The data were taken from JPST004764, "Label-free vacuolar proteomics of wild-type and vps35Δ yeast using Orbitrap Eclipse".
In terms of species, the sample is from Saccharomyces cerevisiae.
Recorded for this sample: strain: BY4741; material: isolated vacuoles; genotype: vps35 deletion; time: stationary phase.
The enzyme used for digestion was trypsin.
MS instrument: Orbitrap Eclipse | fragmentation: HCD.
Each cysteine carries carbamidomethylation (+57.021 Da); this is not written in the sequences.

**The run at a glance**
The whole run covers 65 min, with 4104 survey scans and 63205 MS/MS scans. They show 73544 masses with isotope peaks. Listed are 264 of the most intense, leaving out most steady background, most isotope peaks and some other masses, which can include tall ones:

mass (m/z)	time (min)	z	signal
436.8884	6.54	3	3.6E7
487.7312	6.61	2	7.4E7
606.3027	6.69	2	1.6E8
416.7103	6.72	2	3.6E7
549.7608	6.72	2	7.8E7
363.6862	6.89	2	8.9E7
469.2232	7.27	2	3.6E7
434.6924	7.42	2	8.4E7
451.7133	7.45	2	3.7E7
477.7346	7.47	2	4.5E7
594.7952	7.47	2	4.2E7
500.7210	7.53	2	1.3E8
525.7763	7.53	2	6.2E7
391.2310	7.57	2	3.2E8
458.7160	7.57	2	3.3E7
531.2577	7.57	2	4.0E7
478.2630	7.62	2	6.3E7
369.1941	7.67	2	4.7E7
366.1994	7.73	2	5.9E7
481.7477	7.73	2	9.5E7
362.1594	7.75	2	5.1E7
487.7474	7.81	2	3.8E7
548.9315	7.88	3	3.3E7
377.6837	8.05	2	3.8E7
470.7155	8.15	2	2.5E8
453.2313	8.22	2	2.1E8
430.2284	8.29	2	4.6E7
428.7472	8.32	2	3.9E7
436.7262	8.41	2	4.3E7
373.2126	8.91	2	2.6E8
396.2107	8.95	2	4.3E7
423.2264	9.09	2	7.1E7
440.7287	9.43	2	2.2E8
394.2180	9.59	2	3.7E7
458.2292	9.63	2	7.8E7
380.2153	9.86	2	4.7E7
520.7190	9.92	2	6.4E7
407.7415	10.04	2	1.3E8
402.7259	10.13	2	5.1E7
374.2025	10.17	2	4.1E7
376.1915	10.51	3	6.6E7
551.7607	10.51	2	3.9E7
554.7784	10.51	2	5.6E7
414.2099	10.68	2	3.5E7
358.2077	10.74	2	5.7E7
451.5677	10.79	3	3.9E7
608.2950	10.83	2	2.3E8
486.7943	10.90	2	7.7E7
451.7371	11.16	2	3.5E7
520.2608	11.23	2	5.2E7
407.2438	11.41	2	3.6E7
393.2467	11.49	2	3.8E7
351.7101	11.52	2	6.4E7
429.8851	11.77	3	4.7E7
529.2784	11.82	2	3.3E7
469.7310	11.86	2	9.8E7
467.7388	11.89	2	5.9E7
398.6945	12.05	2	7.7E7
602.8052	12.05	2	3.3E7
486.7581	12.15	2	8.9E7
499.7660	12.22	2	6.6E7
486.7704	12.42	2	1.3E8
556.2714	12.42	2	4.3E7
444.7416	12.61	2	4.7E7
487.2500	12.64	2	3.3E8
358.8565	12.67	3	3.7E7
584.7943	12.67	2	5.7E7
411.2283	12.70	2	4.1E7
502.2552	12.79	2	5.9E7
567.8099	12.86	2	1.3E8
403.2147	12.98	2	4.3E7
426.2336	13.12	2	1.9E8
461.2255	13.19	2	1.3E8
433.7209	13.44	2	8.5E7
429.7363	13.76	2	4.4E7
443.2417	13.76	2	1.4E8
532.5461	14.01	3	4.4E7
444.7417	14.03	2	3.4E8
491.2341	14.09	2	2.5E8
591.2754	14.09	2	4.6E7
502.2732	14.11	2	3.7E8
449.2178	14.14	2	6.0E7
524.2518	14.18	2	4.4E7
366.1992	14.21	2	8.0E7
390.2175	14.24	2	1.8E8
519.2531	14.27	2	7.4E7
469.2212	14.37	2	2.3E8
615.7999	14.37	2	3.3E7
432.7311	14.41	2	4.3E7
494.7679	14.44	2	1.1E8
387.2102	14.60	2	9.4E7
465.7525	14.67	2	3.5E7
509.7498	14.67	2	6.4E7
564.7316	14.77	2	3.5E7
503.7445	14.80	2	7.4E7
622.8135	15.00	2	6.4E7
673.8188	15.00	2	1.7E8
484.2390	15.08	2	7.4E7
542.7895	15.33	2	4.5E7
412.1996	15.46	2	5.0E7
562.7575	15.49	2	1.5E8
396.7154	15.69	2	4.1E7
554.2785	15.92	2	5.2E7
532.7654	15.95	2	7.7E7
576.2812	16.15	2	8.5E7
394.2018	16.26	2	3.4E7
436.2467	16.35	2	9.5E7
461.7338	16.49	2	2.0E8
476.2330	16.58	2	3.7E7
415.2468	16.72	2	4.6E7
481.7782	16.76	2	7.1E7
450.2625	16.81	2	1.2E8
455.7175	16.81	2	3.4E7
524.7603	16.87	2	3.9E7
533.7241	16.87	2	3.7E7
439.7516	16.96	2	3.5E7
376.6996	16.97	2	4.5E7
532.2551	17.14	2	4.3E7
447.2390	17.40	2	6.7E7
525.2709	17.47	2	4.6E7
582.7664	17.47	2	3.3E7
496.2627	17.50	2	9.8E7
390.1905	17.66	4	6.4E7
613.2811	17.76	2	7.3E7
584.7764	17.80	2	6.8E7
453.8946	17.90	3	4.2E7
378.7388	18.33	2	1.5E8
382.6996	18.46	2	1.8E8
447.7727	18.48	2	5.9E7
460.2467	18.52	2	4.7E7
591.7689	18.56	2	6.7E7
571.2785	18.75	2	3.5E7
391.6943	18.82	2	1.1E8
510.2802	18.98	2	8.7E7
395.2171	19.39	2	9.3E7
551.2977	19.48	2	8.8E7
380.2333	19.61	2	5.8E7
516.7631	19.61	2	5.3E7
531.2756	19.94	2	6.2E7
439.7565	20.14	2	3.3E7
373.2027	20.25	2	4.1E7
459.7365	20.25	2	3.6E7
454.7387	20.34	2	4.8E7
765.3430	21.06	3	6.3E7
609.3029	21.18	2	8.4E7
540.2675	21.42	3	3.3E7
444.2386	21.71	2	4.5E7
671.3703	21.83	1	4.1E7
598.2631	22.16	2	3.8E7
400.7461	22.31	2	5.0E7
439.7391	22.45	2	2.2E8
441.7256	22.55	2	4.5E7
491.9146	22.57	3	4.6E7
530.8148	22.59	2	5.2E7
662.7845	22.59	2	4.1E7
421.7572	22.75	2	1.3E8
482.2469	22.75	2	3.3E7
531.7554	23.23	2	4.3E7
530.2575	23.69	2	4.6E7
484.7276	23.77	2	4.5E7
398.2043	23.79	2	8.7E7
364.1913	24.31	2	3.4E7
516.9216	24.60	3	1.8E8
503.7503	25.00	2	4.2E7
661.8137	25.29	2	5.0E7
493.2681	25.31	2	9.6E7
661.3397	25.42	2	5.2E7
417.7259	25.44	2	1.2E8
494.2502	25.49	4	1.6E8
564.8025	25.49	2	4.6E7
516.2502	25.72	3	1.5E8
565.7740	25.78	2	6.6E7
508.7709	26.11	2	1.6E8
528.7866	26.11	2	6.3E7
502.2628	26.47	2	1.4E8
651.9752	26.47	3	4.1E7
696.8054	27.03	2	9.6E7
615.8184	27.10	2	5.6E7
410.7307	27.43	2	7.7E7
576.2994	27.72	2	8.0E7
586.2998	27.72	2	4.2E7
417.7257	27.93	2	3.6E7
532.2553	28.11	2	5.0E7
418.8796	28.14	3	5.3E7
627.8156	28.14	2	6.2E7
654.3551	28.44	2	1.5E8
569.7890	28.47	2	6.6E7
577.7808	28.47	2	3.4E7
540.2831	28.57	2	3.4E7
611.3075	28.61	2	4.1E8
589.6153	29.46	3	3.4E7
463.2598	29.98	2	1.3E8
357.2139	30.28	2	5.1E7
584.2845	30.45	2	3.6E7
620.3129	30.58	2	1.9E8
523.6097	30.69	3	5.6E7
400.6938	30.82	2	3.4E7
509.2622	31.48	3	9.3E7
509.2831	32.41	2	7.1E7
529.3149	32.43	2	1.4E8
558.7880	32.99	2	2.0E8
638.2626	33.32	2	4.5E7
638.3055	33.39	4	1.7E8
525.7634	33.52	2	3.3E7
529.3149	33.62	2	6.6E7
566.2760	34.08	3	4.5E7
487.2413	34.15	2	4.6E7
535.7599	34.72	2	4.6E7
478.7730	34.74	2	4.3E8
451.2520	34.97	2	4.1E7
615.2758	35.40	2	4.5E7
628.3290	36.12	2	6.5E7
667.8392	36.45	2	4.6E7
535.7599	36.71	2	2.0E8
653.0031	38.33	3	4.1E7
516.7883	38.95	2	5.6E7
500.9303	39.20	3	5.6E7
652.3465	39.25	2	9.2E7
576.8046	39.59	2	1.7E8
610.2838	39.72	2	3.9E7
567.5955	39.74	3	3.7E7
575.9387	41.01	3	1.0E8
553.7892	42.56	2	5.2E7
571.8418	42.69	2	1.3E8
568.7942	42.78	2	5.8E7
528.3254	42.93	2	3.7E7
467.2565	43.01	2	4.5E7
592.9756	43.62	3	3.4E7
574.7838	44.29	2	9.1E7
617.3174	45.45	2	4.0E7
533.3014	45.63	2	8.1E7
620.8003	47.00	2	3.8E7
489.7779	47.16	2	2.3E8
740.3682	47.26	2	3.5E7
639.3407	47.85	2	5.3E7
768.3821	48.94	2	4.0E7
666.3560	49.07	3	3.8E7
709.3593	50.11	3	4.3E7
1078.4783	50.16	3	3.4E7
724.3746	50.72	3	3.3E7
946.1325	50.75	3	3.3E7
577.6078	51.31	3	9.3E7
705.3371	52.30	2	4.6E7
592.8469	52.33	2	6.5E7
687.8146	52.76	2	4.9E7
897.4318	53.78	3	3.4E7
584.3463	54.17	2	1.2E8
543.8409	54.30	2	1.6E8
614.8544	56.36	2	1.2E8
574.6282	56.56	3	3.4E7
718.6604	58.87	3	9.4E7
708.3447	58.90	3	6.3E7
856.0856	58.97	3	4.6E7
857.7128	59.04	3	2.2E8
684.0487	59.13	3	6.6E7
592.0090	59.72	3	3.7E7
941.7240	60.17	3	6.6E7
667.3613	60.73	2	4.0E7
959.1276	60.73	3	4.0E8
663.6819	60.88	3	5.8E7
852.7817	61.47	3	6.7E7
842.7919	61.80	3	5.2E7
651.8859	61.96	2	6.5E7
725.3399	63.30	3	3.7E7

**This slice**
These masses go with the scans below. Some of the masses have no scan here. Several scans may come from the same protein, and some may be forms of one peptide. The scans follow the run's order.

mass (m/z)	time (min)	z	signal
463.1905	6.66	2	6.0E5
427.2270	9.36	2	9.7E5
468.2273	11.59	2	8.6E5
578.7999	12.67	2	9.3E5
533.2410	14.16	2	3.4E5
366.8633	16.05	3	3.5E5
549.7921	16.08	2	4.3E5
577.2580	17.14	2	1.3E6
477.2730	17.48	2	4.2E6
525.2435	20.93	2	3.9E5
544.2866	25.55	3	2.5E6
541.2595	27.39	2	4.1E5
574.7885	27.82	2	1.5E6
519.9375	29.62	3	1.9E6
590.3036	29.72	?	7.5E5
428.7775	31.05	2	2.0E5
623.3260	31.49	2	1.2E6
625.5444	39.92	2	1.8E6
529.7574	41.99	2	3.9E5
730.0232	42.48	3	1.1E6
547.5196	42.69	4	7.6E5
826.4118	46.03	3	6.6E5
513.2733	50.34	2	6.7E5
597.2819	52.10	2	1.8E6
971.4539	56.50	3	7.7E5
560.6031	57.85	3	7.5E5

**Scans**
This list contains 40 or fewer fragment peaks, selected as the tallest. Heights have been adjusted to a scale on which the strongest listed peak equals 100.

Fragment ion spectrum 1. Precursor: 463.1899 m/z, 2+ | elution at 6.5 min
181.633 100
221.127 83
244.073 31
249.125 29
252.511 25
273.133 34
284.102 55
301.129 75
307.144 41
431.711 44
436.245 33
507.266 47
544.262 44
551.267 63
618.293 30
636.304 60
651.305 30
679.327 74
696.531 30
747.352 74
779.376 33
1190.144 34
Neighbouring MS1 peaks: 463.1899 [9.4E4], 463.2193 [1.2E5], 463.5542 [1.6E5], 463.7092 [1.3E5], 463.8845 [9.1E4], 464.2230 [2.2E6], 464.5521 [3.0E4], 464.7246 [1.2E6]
Peak annotations: y2 (307.144); y4 (507.266); y5 (636.304); y5-H2O (618.293)
Possible sequences:
* ECESLCK - near certain, 98%
Protein: Transmembrane 9 superfamily member 1 (EMP70, P32802)

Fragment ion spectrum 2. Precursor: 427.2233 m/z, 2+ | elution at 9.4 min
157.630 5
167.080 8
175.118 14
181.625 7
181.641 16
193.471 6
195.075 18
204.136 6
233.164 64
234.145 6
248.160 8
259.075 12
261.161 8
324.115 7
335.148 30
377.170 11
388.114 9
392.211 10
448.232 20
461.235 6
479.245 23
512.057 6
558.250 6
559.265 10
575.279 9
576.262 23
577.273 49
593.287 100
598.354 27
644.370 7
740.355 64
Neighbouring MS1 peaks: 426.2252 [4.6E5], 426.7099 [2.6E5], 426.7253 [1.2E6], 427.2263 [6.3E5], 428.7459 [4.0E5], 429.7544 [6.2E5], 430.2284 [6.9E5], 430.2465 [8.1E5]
Peak annotations: y2 (248.160); y4 (392.211); y5 (479.245); y6 (593.287); y7 (740.355); b2 (261.161); y5-H2O (461.235); y6-H2O (575.279); y6-NH3 (576.262); a2 (233.164)
Possible sequences:
* LFNSGSTK - near certain, 99%
Protein: Nitrogen permease regulator 3 (NPR3, P38742)

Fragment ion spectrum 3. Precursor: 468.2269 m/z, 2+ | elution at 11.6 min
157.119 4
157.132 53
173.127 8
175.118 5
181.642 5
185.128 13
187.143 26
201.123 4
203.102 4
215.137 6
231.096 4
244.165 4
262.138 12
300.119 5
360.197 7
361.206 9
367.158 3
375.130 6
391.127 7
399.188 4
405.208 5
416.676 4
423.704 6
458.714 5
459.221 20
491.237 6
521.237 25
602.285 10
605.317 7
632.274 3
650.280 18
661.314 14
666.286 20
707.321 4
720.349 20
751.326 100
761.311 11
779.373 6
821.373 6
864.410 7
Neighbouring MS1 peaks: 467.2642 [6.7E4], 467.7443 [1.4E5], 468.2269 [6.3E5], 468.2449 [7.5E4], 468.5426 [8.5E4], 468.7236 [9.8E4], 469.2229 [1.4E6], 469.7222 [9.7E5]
Peak annotations: y2 (262.138); y3 (361.206); y4 (521.237); y5 (650.280); y6 (751.326); y7 (864.410); b2 (185.128); y5-H2O (632.274); y6-H2O^2 (367.158); y7-H2O^2 (423.704); a2 (157.132); p-H2O^2 (459.221); internal LT-CO (187.143); internal TE-CO (203.102); internal LT (215.137); internal TE (231.096); internal CVD (375.130); internal TEC (391.127)
Possible sequences:
* ALTECVDK - near certain, 99%
Protein: Nitrogen permease regulator 3 (NPR3, P38742)

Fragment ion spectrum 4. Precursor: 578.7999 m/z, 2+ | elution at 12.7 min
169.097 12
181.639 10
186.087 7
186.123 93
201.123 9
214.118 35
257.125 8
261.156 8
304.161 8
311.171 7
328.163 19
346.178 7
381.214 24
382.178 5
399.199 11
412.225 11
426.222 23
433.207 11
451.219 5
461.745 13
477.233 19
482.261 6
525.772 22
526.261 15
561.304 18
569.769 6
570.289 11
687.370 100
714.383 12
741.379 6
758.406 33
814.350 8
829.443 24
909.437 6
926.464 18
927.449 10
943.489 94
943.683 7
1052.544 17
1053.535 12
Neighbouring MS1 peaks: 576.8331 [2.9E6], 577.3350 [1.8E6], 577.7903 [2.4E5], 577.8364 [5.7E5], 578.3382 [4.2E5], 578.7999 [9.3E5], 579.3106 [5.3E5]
Peak annotations: y2 (261.156); y4 (477.233); y6 (687.370); y7 (758.406); y8 (829.443); y9 (943.489); b2 (214.118); b3 (328.163); b4 (399.199); y7-NH3 (741.379); y9-NH3 (926.464); b4-NH3 (382.178); a2 (186.123); p-NH3^2 (570.289); internal AP (169.097); internal NA (186.087); internal IS (201.123); internal NAA (257.125)
Possible sequences:
* NVNAAPISENK - near certain, 99%
Protein: Vacuolar-sorting protein SNF7 (SNF7, P39929)

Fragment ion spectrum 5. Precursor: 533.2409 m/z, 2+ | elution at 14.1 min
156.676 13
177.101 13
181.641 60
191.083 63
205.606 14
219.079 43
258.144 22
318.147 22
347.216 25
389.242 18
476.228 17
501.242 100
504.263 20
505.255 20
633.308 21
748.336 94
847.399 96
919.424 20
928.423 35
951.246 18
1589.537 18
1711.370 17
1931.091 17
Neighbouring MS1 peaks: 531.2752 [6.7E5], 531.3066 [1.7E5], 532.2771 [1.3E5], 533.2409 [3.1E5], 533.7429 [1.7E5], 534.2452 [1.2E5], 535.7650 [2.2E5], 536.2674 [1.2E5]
Peak annotations: y3 (389.242); y4 (504.263); y5 (633.308); y6 (748.336); y7 (847.399); b2 (219.079); b3 (318.147); y2-H2O (258.144); a2 (191.083); p-CH4SO^2 (501.242)
Possible sequences:
* M[Oxidation]AVDEDLEK - near certain, 99%
Protein: Nitrogen permease regulator 3 (NPR3, P38742)

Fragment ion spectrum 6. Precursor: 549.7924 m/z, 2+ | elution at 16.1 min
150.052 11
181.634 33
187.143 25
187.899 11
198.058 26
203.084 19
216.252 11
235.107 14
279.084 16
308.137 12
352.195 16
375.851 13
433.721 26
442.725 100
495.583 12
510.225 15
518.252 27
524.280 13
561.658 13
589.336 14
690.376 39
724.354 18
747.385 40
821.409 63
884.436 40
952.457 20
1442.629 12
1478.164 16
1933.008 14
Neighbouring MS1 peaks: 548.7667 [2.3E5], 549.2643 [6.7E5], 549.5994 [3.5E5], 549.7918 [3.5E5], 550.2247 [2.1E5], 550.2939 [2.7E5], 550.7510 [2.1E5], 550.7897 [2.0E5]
Peak annotations: y7 (747.385); y8 (884.436); y8^2 (442.725); b3 (352.195); b7 (724.354); b9 (952.457); y8-H2O^2 (433.721); a2 (187.143)
Possible sequences:
* TIHSGLDIDK - very likely, 90%
Protein: Vacuolar-sorting protein SNF7 (SNF7, P39929)

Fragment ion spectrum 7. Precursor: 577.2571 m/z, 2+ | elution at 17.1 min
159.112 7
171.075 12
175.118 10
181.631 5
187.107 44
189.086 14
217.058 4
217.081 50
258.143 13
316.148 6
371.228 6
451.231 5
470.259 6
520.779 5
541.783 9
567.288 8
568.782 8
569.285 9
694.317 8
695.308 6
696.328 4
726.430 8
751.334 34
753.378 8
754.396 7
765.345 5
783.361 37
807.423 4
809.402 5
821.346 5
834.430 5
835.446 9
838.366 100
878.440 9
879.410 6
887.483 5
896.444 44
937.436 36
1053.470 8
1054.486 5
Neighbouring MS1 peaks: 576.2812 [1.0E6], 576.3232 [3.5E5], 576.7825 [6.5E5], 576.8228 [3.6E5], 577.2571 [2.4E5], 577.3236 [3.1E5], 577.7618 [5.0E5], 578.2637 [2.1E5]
Peak annotations: y1 (175.118); y3 (451.231); y5 (694.317); y6 (751.334); y7 (838.366); y8 (937.436); b2 (217.081); b3 (316.148); y7-NH3 (821.346); a2 (189.086); internal VS-CO (159.112); internal VS (187.107)
Possible sequences:
* TDVSGNEFER - near certain, 99%
Protein: Nitrogen permease regulator 3 (NPR3, P38742)

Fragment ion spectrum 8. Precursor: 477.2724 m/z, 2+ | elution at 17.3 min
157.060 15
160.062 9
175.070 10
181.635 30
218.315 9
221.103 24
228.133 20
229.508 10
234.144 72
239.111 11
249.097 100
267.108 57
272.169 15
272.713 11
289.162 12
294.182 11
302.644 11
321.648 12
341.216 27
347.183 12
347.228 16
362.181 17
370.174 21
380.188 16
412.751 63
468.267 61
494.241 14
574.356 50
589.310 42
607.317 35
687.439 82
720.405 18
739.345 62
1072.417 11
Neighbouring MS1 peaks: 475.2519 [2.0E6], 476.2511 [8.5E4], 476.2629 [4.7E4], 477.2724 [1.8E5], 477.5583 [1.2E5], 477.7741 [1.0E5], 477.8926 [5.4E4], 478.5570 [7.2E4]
Peak annotations: y2 (234.144); y3 (347.228); y5 (574.356); y6 (687.439); y7^2 (412.751); b2 (267.108); b3 (380.188); b4 (494.241); b5 (607.317); b6 (720.405); b2-H2O (249.097); b3-H2O (362.181); b5-H2O (589.310); a2 (239.111); p-H2O^2 (468.267); internal IN (228.133); internal INL (341.216)
Possible sequences:
* EHINLLSK - near certain, 99%
Protein: Vacuolar-sorting protein SNF7 (SNF7, P39929)

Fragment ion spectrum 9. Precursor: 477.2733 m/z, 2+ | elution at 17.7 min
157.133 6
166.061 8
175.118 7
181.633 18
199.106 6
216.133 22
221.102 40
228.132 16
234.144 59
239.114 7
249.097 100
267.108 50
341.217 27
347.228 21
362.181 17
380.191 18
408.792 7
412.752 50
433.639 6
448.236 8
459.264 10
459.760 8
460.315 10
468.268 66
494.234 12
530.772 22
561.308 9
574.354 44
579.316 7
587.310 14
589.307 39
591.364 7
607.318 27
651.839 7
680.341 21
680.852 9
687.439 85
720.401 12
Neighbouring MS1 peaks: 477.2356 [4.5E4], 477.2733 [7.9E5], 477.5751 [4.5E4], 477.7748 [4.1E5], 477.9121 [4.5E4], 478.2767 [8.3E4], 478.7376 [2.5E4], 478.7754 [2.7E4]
The same precursor as scan 8 and at about the same time. The peaks in common include that scan's b4, b5, b6, y2, y3, y5, y6 and y7^2.
Peak annotations: y2 (234.144); y3 (347.228); y4 (460.315); y5 (574.354); y6 (687.439); y7^2 (412.752); b2 (267.108); b3 (380.191); b4 (494.234); b5 (607.318); b6 (720.401); y2-H2O (216.133); b2-H2O (249.097); b3-H2O (362.181); b5-H2O (589.307); a2 (239.114); p-H2O^2 (468.268); internal IN (228.132); internal INL (341.217)
Possible sequences:
* EHINLLSK - near certain, 99%
Protein: Vacuolar-sorting protein SNF7 (SNF7, P39929)

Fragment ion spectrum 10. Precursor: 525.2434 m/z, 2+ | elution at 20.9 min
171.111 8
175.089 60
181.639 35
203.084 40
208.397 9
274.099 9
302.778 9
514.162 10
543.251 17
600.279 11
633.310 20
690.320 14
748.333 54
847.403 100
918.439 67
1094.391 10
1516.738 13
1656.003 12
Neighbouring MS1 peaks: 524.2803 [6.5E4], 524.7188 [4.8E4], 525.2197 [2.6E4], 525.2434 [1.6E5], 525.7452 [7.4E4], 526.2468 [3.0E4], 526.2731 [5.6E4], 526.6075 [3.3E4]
Compared with scan 5, this peptide measures about 16.00 Da lighter. Shared peaks include that scan's y5, y6 and y7. Shifted by that mass: scan 5's b2 to 203.084.
Peak annotations: y5 (633.310); y6 (748.333); y7 (847.403); y8 (918.439); b2 (203.084); a2 (175.089); internal AV (171.111)
Possible sequences:
* MAVDEDLEK - near certain, 99%
Protein: Nitrogen permease regulator 3 (NPR3, P38742)

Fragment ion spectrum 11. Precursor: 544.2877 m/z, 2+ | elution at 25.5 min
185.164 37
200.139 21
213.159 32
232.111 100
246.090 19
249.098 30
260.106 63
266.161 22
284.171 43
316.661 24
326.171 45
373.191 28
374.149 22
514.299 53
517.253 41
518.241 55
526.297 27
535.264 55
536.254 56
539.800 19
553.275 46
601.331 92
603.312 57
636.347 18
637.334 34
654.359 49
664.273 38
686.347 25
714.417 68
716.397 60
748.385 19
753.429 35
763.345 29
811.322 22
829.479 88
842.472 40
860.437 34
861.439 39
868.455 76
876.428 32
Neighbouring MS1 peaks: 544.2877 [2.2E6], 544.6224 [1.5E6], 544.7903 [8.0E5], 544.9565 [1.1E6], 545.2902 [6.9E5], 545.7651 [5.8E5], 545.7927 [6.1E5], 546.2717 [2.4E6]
Peak annotations: y5 (601.331); y6 (714.417); y7 (842.472); b2 (246.090); b3 (374.149)
Possible sequences:
* MNQILNAQR - very likely, 90%
Protein: Peroxisomal protein 2 (PXP2, P47148)

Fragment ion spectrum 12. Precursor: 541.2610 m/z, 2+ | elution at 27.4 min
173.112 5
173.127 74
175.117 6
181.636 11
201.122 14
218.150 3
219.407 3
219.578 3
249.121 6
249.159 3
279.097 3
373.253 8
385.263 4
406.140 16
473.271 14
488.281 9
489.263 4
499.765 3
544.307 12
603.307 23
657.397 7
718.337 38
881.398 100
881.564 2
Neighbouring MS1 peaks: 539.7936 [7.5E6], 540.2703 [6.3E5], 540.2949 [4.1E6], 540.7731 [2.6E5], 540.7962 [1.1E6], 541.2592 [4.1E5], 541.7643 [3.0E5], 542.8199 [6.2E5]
Peak annotations: y1 (175.117); y3 (373.253); y4 (488.281); y5 (603.307); y6 (718.337); y7 (881.398); b2 (201.122); a2 (173.127); internal YD (279.097)
Possible sequences:
* SLYDDDVVR - near certain, 99%
Protein: Protein NSG2 (NSG2, P53898)

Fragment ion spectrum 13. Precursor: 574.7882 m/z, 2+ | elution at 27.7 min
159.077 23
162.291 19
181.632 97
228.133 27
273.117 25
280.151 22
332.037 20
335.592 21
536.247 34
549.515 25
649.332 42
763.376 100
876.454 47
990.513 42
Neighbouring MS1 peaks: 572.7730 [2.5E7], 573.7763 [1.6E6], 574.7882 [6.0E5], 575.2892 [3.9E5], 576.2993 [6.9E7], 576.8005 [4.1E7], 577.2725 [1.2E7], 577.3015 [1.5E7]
Peak annotations: y4 (536.247); y5 (649.332); y6 (763.376); y7 (876.454); y8 (990.513); b2 (159.077); b3 (273.117); internal NL (228.133)
Possible sequences:
* SANLNLETMR - near certain, 99%
Protein: Vacuolar-sorting protein SNF7 (SNF7, P39929)

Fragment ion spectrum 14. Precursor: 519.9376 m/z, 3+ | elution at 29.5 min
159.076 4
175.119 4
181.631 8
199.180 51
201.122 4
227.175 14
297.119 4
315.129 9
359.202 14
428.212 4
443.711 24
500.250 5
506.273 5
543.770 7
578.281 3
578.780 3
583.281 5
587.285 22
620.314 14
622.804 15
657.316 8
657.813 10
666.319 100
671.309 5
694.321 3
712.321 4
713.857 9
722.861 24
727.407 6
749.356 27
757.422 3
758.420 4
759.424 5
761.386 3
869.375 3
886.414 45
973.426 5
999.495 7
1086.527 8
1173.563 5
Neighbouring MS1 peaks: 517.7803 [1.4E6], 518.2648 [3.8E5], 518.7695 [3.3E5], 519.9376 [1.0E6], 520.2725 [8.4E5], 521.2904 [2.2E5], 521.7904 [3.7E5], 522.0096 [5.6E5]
Peak annotations: y1 (175.119); y3 (359.202); y4 (506.273); y5 (620.314); y6 (749.356); y7 (886.414); y7^2 (443.711); y8 (999.495); y8^2 (500.250); y9 (1086.527); y9^2 (543.770); y10 (1173.563); y10^2 (587.285); y11^2 (622.804); y12^2 (666.319); y13^2 (722.861); b2 (227.175); y10-H2O^2 (578.281); y12-H2O^2 (657.316); y13-H2O^2 (713.857); a2 (199.180); internal SA (159.076); internal LS (201.122); y10-H2O^2 13C (578.780); y12-H2O^2 13C (657.813)
Possible sequences:
* ILSASSIHENFPSR - near certain, 99%
Protein: Protein NSG2 (NSG2, P53898)

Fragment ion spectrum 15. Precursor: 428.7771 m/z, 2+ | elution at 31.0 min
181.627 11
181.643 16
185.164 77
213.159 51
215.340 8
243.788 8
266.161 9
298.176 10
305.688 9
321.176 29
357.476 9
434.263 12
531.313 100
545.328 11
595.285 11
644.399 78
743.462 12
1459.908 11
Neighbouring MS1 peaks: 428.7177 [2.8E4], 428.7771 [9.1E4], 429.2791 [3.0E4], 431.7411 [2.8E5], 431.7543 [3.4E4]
Peak annotations: y3 (321.176); y4 (434.263); y5 (531.313); y5^2 (266.161); y6 (644.399); y7 (743.462); b2 (213.159); a2 (185.164); internal PLS (298.176)
Possible sequences:
* IVIPLSSK - near certain, 99%
Protein: Nitrogen permease regulator 3 (NPR3, P38742)

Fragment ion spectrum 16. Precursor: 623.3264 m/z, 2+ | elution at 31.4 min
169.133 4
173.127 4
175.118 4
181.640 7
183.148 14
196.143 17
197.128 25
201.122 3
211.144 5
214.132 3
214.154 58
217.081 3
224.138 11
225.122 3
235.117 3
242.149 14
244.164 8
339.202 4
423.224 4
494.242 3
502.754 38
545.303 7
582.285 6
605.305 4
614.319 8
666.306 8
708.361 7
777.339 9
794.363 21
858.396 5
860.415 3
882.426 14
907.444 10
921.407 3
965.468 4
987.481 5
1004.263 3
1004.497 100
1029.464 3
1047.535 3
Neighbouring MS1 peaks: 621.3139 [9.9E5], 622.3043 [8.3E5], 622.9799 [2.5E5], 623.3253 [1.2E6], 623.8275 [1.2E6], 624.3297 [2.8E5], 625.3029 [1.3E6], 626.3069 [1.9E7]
Peak annotations: y3 (423.224); y5 (666.306); y6 (794.363); y7 (907.444); y8 (1004.497); y8^2 (502.754); b2 (242.149); b3 (339.202); y6-NH3 (777.339); y8-NH3 (987.481); y8-NH3^2 (494.242); b2-H2O (224.138); b2-NH3 (225.122); a2 (214.154); p-H2O^2 (614.319); internal IP-CO (183.148); internal IP (211.144); internal PIQNE (582.285)
Possible sequences:
* QIPIQNEFEK - near certain, 99%
Protein: Nitrogen permease regulator 3 (NPR3, P38742)

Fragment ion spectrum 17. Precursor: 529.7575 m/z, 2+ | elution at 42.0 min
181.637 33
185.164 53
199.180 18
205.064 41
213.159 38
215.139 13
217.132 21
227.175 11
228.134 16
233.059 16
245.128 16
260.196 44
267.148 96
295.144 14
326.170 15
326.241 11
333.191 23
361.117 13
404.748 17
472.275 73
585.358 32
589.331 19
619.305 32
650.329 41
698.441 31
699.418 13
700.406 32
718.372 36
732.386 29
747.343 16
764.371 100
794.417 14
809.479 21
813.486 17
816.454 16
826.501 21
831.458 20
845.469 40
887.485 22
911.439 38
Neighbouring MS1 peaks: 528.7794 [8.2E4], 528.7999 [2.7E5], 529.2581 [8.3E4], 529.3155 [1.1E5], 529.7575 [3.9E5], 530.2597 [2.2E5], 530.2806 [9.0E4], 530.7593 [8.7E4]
Peak annotations: y2 (333.191); y5 (650.329); y6 (764.371); y7 (911.439); b2 (295.144); y6-NH3 (747.343); a2 (267.148)
Possible sequences:
* FFNGPYWK - near certain, 98%
Protein: Transmembrane 9 superfamily member 1 (EMP70, P32802)

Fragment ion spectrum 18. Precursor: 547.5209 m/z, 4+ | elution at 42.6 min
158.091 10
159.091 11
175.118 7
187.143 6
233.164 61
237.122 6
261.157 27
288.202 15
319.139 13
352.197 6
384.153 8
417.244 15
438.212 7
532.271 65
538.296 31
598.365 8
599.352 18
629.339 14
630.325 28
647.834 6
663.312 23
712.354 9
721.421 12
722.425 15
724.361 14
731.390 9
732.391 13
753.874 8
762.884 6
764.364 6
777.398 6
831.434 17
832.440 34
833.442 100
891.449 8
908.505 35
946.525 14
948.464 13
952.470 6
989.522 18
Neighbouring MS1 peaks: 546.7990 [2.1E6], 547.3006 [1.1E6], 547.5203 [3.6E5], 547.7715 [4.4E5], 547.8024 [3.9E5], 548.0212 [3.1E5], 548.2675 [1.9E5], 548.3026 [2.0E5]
Relative to scan 6, this peptide measures about 1088.48 Da heavier. Shared peaks include that scan's b3, b7 and b9.
Peak annotations: y1 (175.118); y2 (288.202); y3 (417.244); y4 (532.271); y5 (663.312); y6 (764.364); b3 (352.197); b7 (724.361); b9 (952.470); b12^2 (647.834); b13^2 (712.354); b14^2 (762.884); y1-NH3 (158.091); b14-H2O^2 (753.874); a2 (187.143)
Possible sequences:
* TIHSGLDIDKVDETMDEIR - near certain, 99%
Protein: Vacuolar-sorting protein SNF7 (SNF7, P39929)

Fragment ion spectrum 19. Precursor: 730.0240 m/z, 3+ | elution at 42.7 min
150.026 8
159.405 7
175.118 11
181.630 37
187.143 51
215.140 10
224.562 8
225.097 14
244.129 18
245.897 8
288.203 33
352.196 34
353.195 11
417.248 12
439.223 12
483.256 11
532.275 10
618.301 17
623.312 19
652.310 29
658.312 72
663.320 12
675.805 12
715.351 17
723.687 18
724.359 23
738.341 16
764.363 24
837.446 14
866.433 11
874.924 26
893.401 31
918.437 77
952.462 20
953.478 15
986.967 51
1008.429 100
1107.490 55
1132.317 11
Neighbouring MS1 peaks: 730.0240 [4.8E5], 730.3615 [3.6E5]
Peak annotations: y1 (175.118); y2 (288.203); y3 (417.248); y4 (532.275); y5 (663.320); y6 (764.363); y7 (893.401); y8 (1008.429); y9 (1107.490); y10^2 (618.301); y11^2 (675.805); y15^2 (874.924); y16^2 (918.437); y17^2 (986.967); y17^3 (658.312); b2 (215.140); b3 (352.196); b4 (439.223); b7 (724.359); b8 (837.446); b9 (952.462); a2 (187.143); p-H2O^3 (723.687); internal HS (225.097); internal DK (244.129)
Possible sequences:
* TIHSGLDIDKVDETMDEIR with an M+1 precursor - near certain, 99%
Protein: Vacuolar-sorting protein SNF7 (SNF7, P39929)

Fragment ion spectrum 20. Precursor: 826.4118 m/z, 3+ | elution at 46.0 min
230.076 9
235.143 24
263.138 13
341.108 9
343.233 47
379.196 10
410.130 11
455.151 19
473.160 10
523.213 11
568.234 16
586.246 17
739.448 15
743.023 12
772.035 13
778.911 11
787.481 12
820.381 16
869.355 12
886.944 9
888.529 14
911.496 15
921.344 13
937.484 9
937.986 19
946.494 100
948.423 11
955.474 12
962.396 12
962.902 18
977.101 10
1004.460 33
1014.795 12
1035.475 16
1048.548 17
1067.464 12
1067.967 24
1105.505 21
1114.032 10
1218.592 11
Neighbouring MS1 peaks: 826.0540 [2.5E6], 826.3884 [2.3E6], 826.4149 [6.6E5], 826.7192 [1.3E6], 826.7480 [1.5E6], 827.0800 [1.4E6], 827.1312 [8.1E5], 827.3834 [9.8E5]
Peak annotations: y6 (820.381); y8 (1004.460); y9 (1105.505); y10 (1218.592); y16^2 (946.494); b4 (473.160); b5 (586.246); y16-H2O^2 (937.484); y16-NH3^2 (937.986); b3-H2O (341.108); b4-H2O (455.151); b5-H2O (568.234); internal ND (230.076)
Possible sequences:
* ENDNIPLLVNHLTPSMNYQHK - very likely, 90%
Protein: Transmembrane 9 superfamily member 1 (EMP70, P32802)

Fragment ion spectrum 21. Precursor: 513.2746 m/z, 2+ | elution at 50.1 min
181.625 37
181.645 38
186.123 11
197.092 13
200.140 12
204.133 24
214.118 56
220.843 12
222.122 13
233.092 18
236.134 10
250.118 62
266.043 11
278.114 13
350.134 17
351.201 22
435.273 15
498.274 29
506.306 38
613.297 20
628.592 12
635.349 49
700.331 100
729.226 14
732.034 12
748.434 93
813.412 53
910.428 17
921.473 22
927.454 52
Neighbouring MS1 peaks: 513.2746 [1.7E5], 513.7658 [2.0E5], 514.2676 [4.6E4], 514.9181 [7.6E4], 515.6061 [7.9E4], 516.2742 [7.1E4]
Peak annotations: y3 (435.273); y4 (506.306); y5 (635.349); y6 (748.434); b2 (278.114); a2 (250.118)
Possible sequences:
* NYLEAIFR - near certain, 99%
Protein: High-affinity methionine permease (MUP1, P50276)

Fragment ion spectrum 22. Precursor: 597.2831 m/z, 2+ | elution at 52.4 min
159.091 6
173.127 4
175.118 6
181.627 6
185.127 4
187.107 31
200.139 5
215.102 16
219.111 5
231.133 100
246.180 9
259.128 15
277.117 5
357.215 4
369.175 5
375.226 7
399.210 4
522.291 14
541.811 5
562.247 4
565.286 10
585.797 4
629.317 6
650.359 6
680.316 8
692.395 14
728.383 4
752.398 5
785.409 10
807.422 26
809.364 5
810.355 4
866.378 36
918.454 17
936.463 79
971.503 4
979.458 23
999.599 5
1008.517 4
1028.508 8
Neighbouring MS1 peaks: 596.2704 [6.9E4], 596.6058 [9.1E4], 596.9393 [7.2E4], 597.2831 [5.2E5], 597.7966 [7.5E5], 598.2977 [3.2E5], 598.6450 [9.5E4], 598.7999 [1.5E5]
Peak annotations: y1 (175.118); y4 (565.286); y5 (680.316); y7 (866.378); y8 (979.458); b2 (215.102); a2 (187.107); immonium W (159.091)
Possible sequences:
* DVLGEDGFWR - near certain, 99%
Protein: High-affinity methionine permease (MUP1, P50276)

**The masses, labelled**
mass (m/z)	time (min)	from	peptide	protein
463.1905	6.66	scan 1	ECESLCK	EMP70
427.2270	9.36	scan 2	LFNSGSTK	NPR3
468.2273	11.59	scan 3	ALTECVDK	NPR3
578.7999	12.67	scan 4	NVNAAPISENK	SNF7
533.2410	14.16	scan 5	M[Oxidation]AVDEDLEK	NPR3
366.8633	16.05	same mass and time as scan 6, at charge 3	TIHSGLDIDK	SNF7
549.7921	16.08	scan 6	TIHSGLDIDK	SNF7
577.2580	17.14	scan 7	TDVSGNEFER	NPR3
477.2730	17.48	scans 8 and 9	EHINLLSK	SNF7
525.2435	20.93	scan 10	MAVDEDLEK	NPR3
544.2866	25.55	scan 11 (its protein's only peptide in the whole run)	MNQILNAQR	PXP2 (rests on one peptide)
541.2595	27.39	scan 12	SLYDDDVVR	NSG2
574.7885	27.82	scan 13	SANLNLETMR	SNF7
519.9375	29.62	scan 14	ILSASSIHENFPSR	NSG2
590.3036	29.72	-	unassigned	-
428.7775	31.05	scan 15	IVIPLSSK	NPR3
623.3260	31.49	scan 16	QIPIQNEFEK	NPR3
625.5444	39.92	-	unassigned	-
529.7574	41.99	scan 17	FFNGPYWK	EMP70
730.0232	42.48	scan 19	TIHSGLDIDKVDETMDEIR with an M+1 precursor	SNF7
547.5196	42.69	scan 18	TIHSGLDIDKVDETMDEIR	SNF7
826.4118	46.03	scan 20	ENDNIPLLVNHLTPSMNYQHK	EMP70
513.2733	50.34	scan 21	NYLEAIFR	MUP1
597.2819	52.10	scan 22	DVLGEDGFWR	MUP1
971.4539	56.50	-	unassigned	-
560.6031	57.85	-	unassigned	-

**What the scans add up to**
- Scans 1, 17 and 20: 3 peptides of Transmembrane 9 superfamily member 1 (EMP70, P32802). These scans cover residues 35-55, 118-124 and 428-435 of its 667 residues.
- Scans 2, 3, 5, 7, 10, 15 and 16: 6 peptides of Nitrogen permease regulator 3 (NPR3, P38742). These scans cover residues 66-73, 512-521, 622-629, 649-658, 836-843 and 966-974 of its 1146 residues.
- Scans 4, 6, 8, 9, 13, 18 and 19: 5 peptides of Vacuolar-sorting protein SNF7 (SNF7, P39929). These scans cover residues 28-35, 96-105, 116-134 and 186-196 of its 240 residues.
- Scans 12 and 14: 2 peptides of Protein NSG2 (NSG2, P53898). These scans cover residues 26-34 and 88-101 of its 299 residues.
- Scans 21 and 22: 2 peptides of High-affinity methionine permease (MUP1, P50276). These scans cover residues 129-136 and 527-536 of its 574 residues.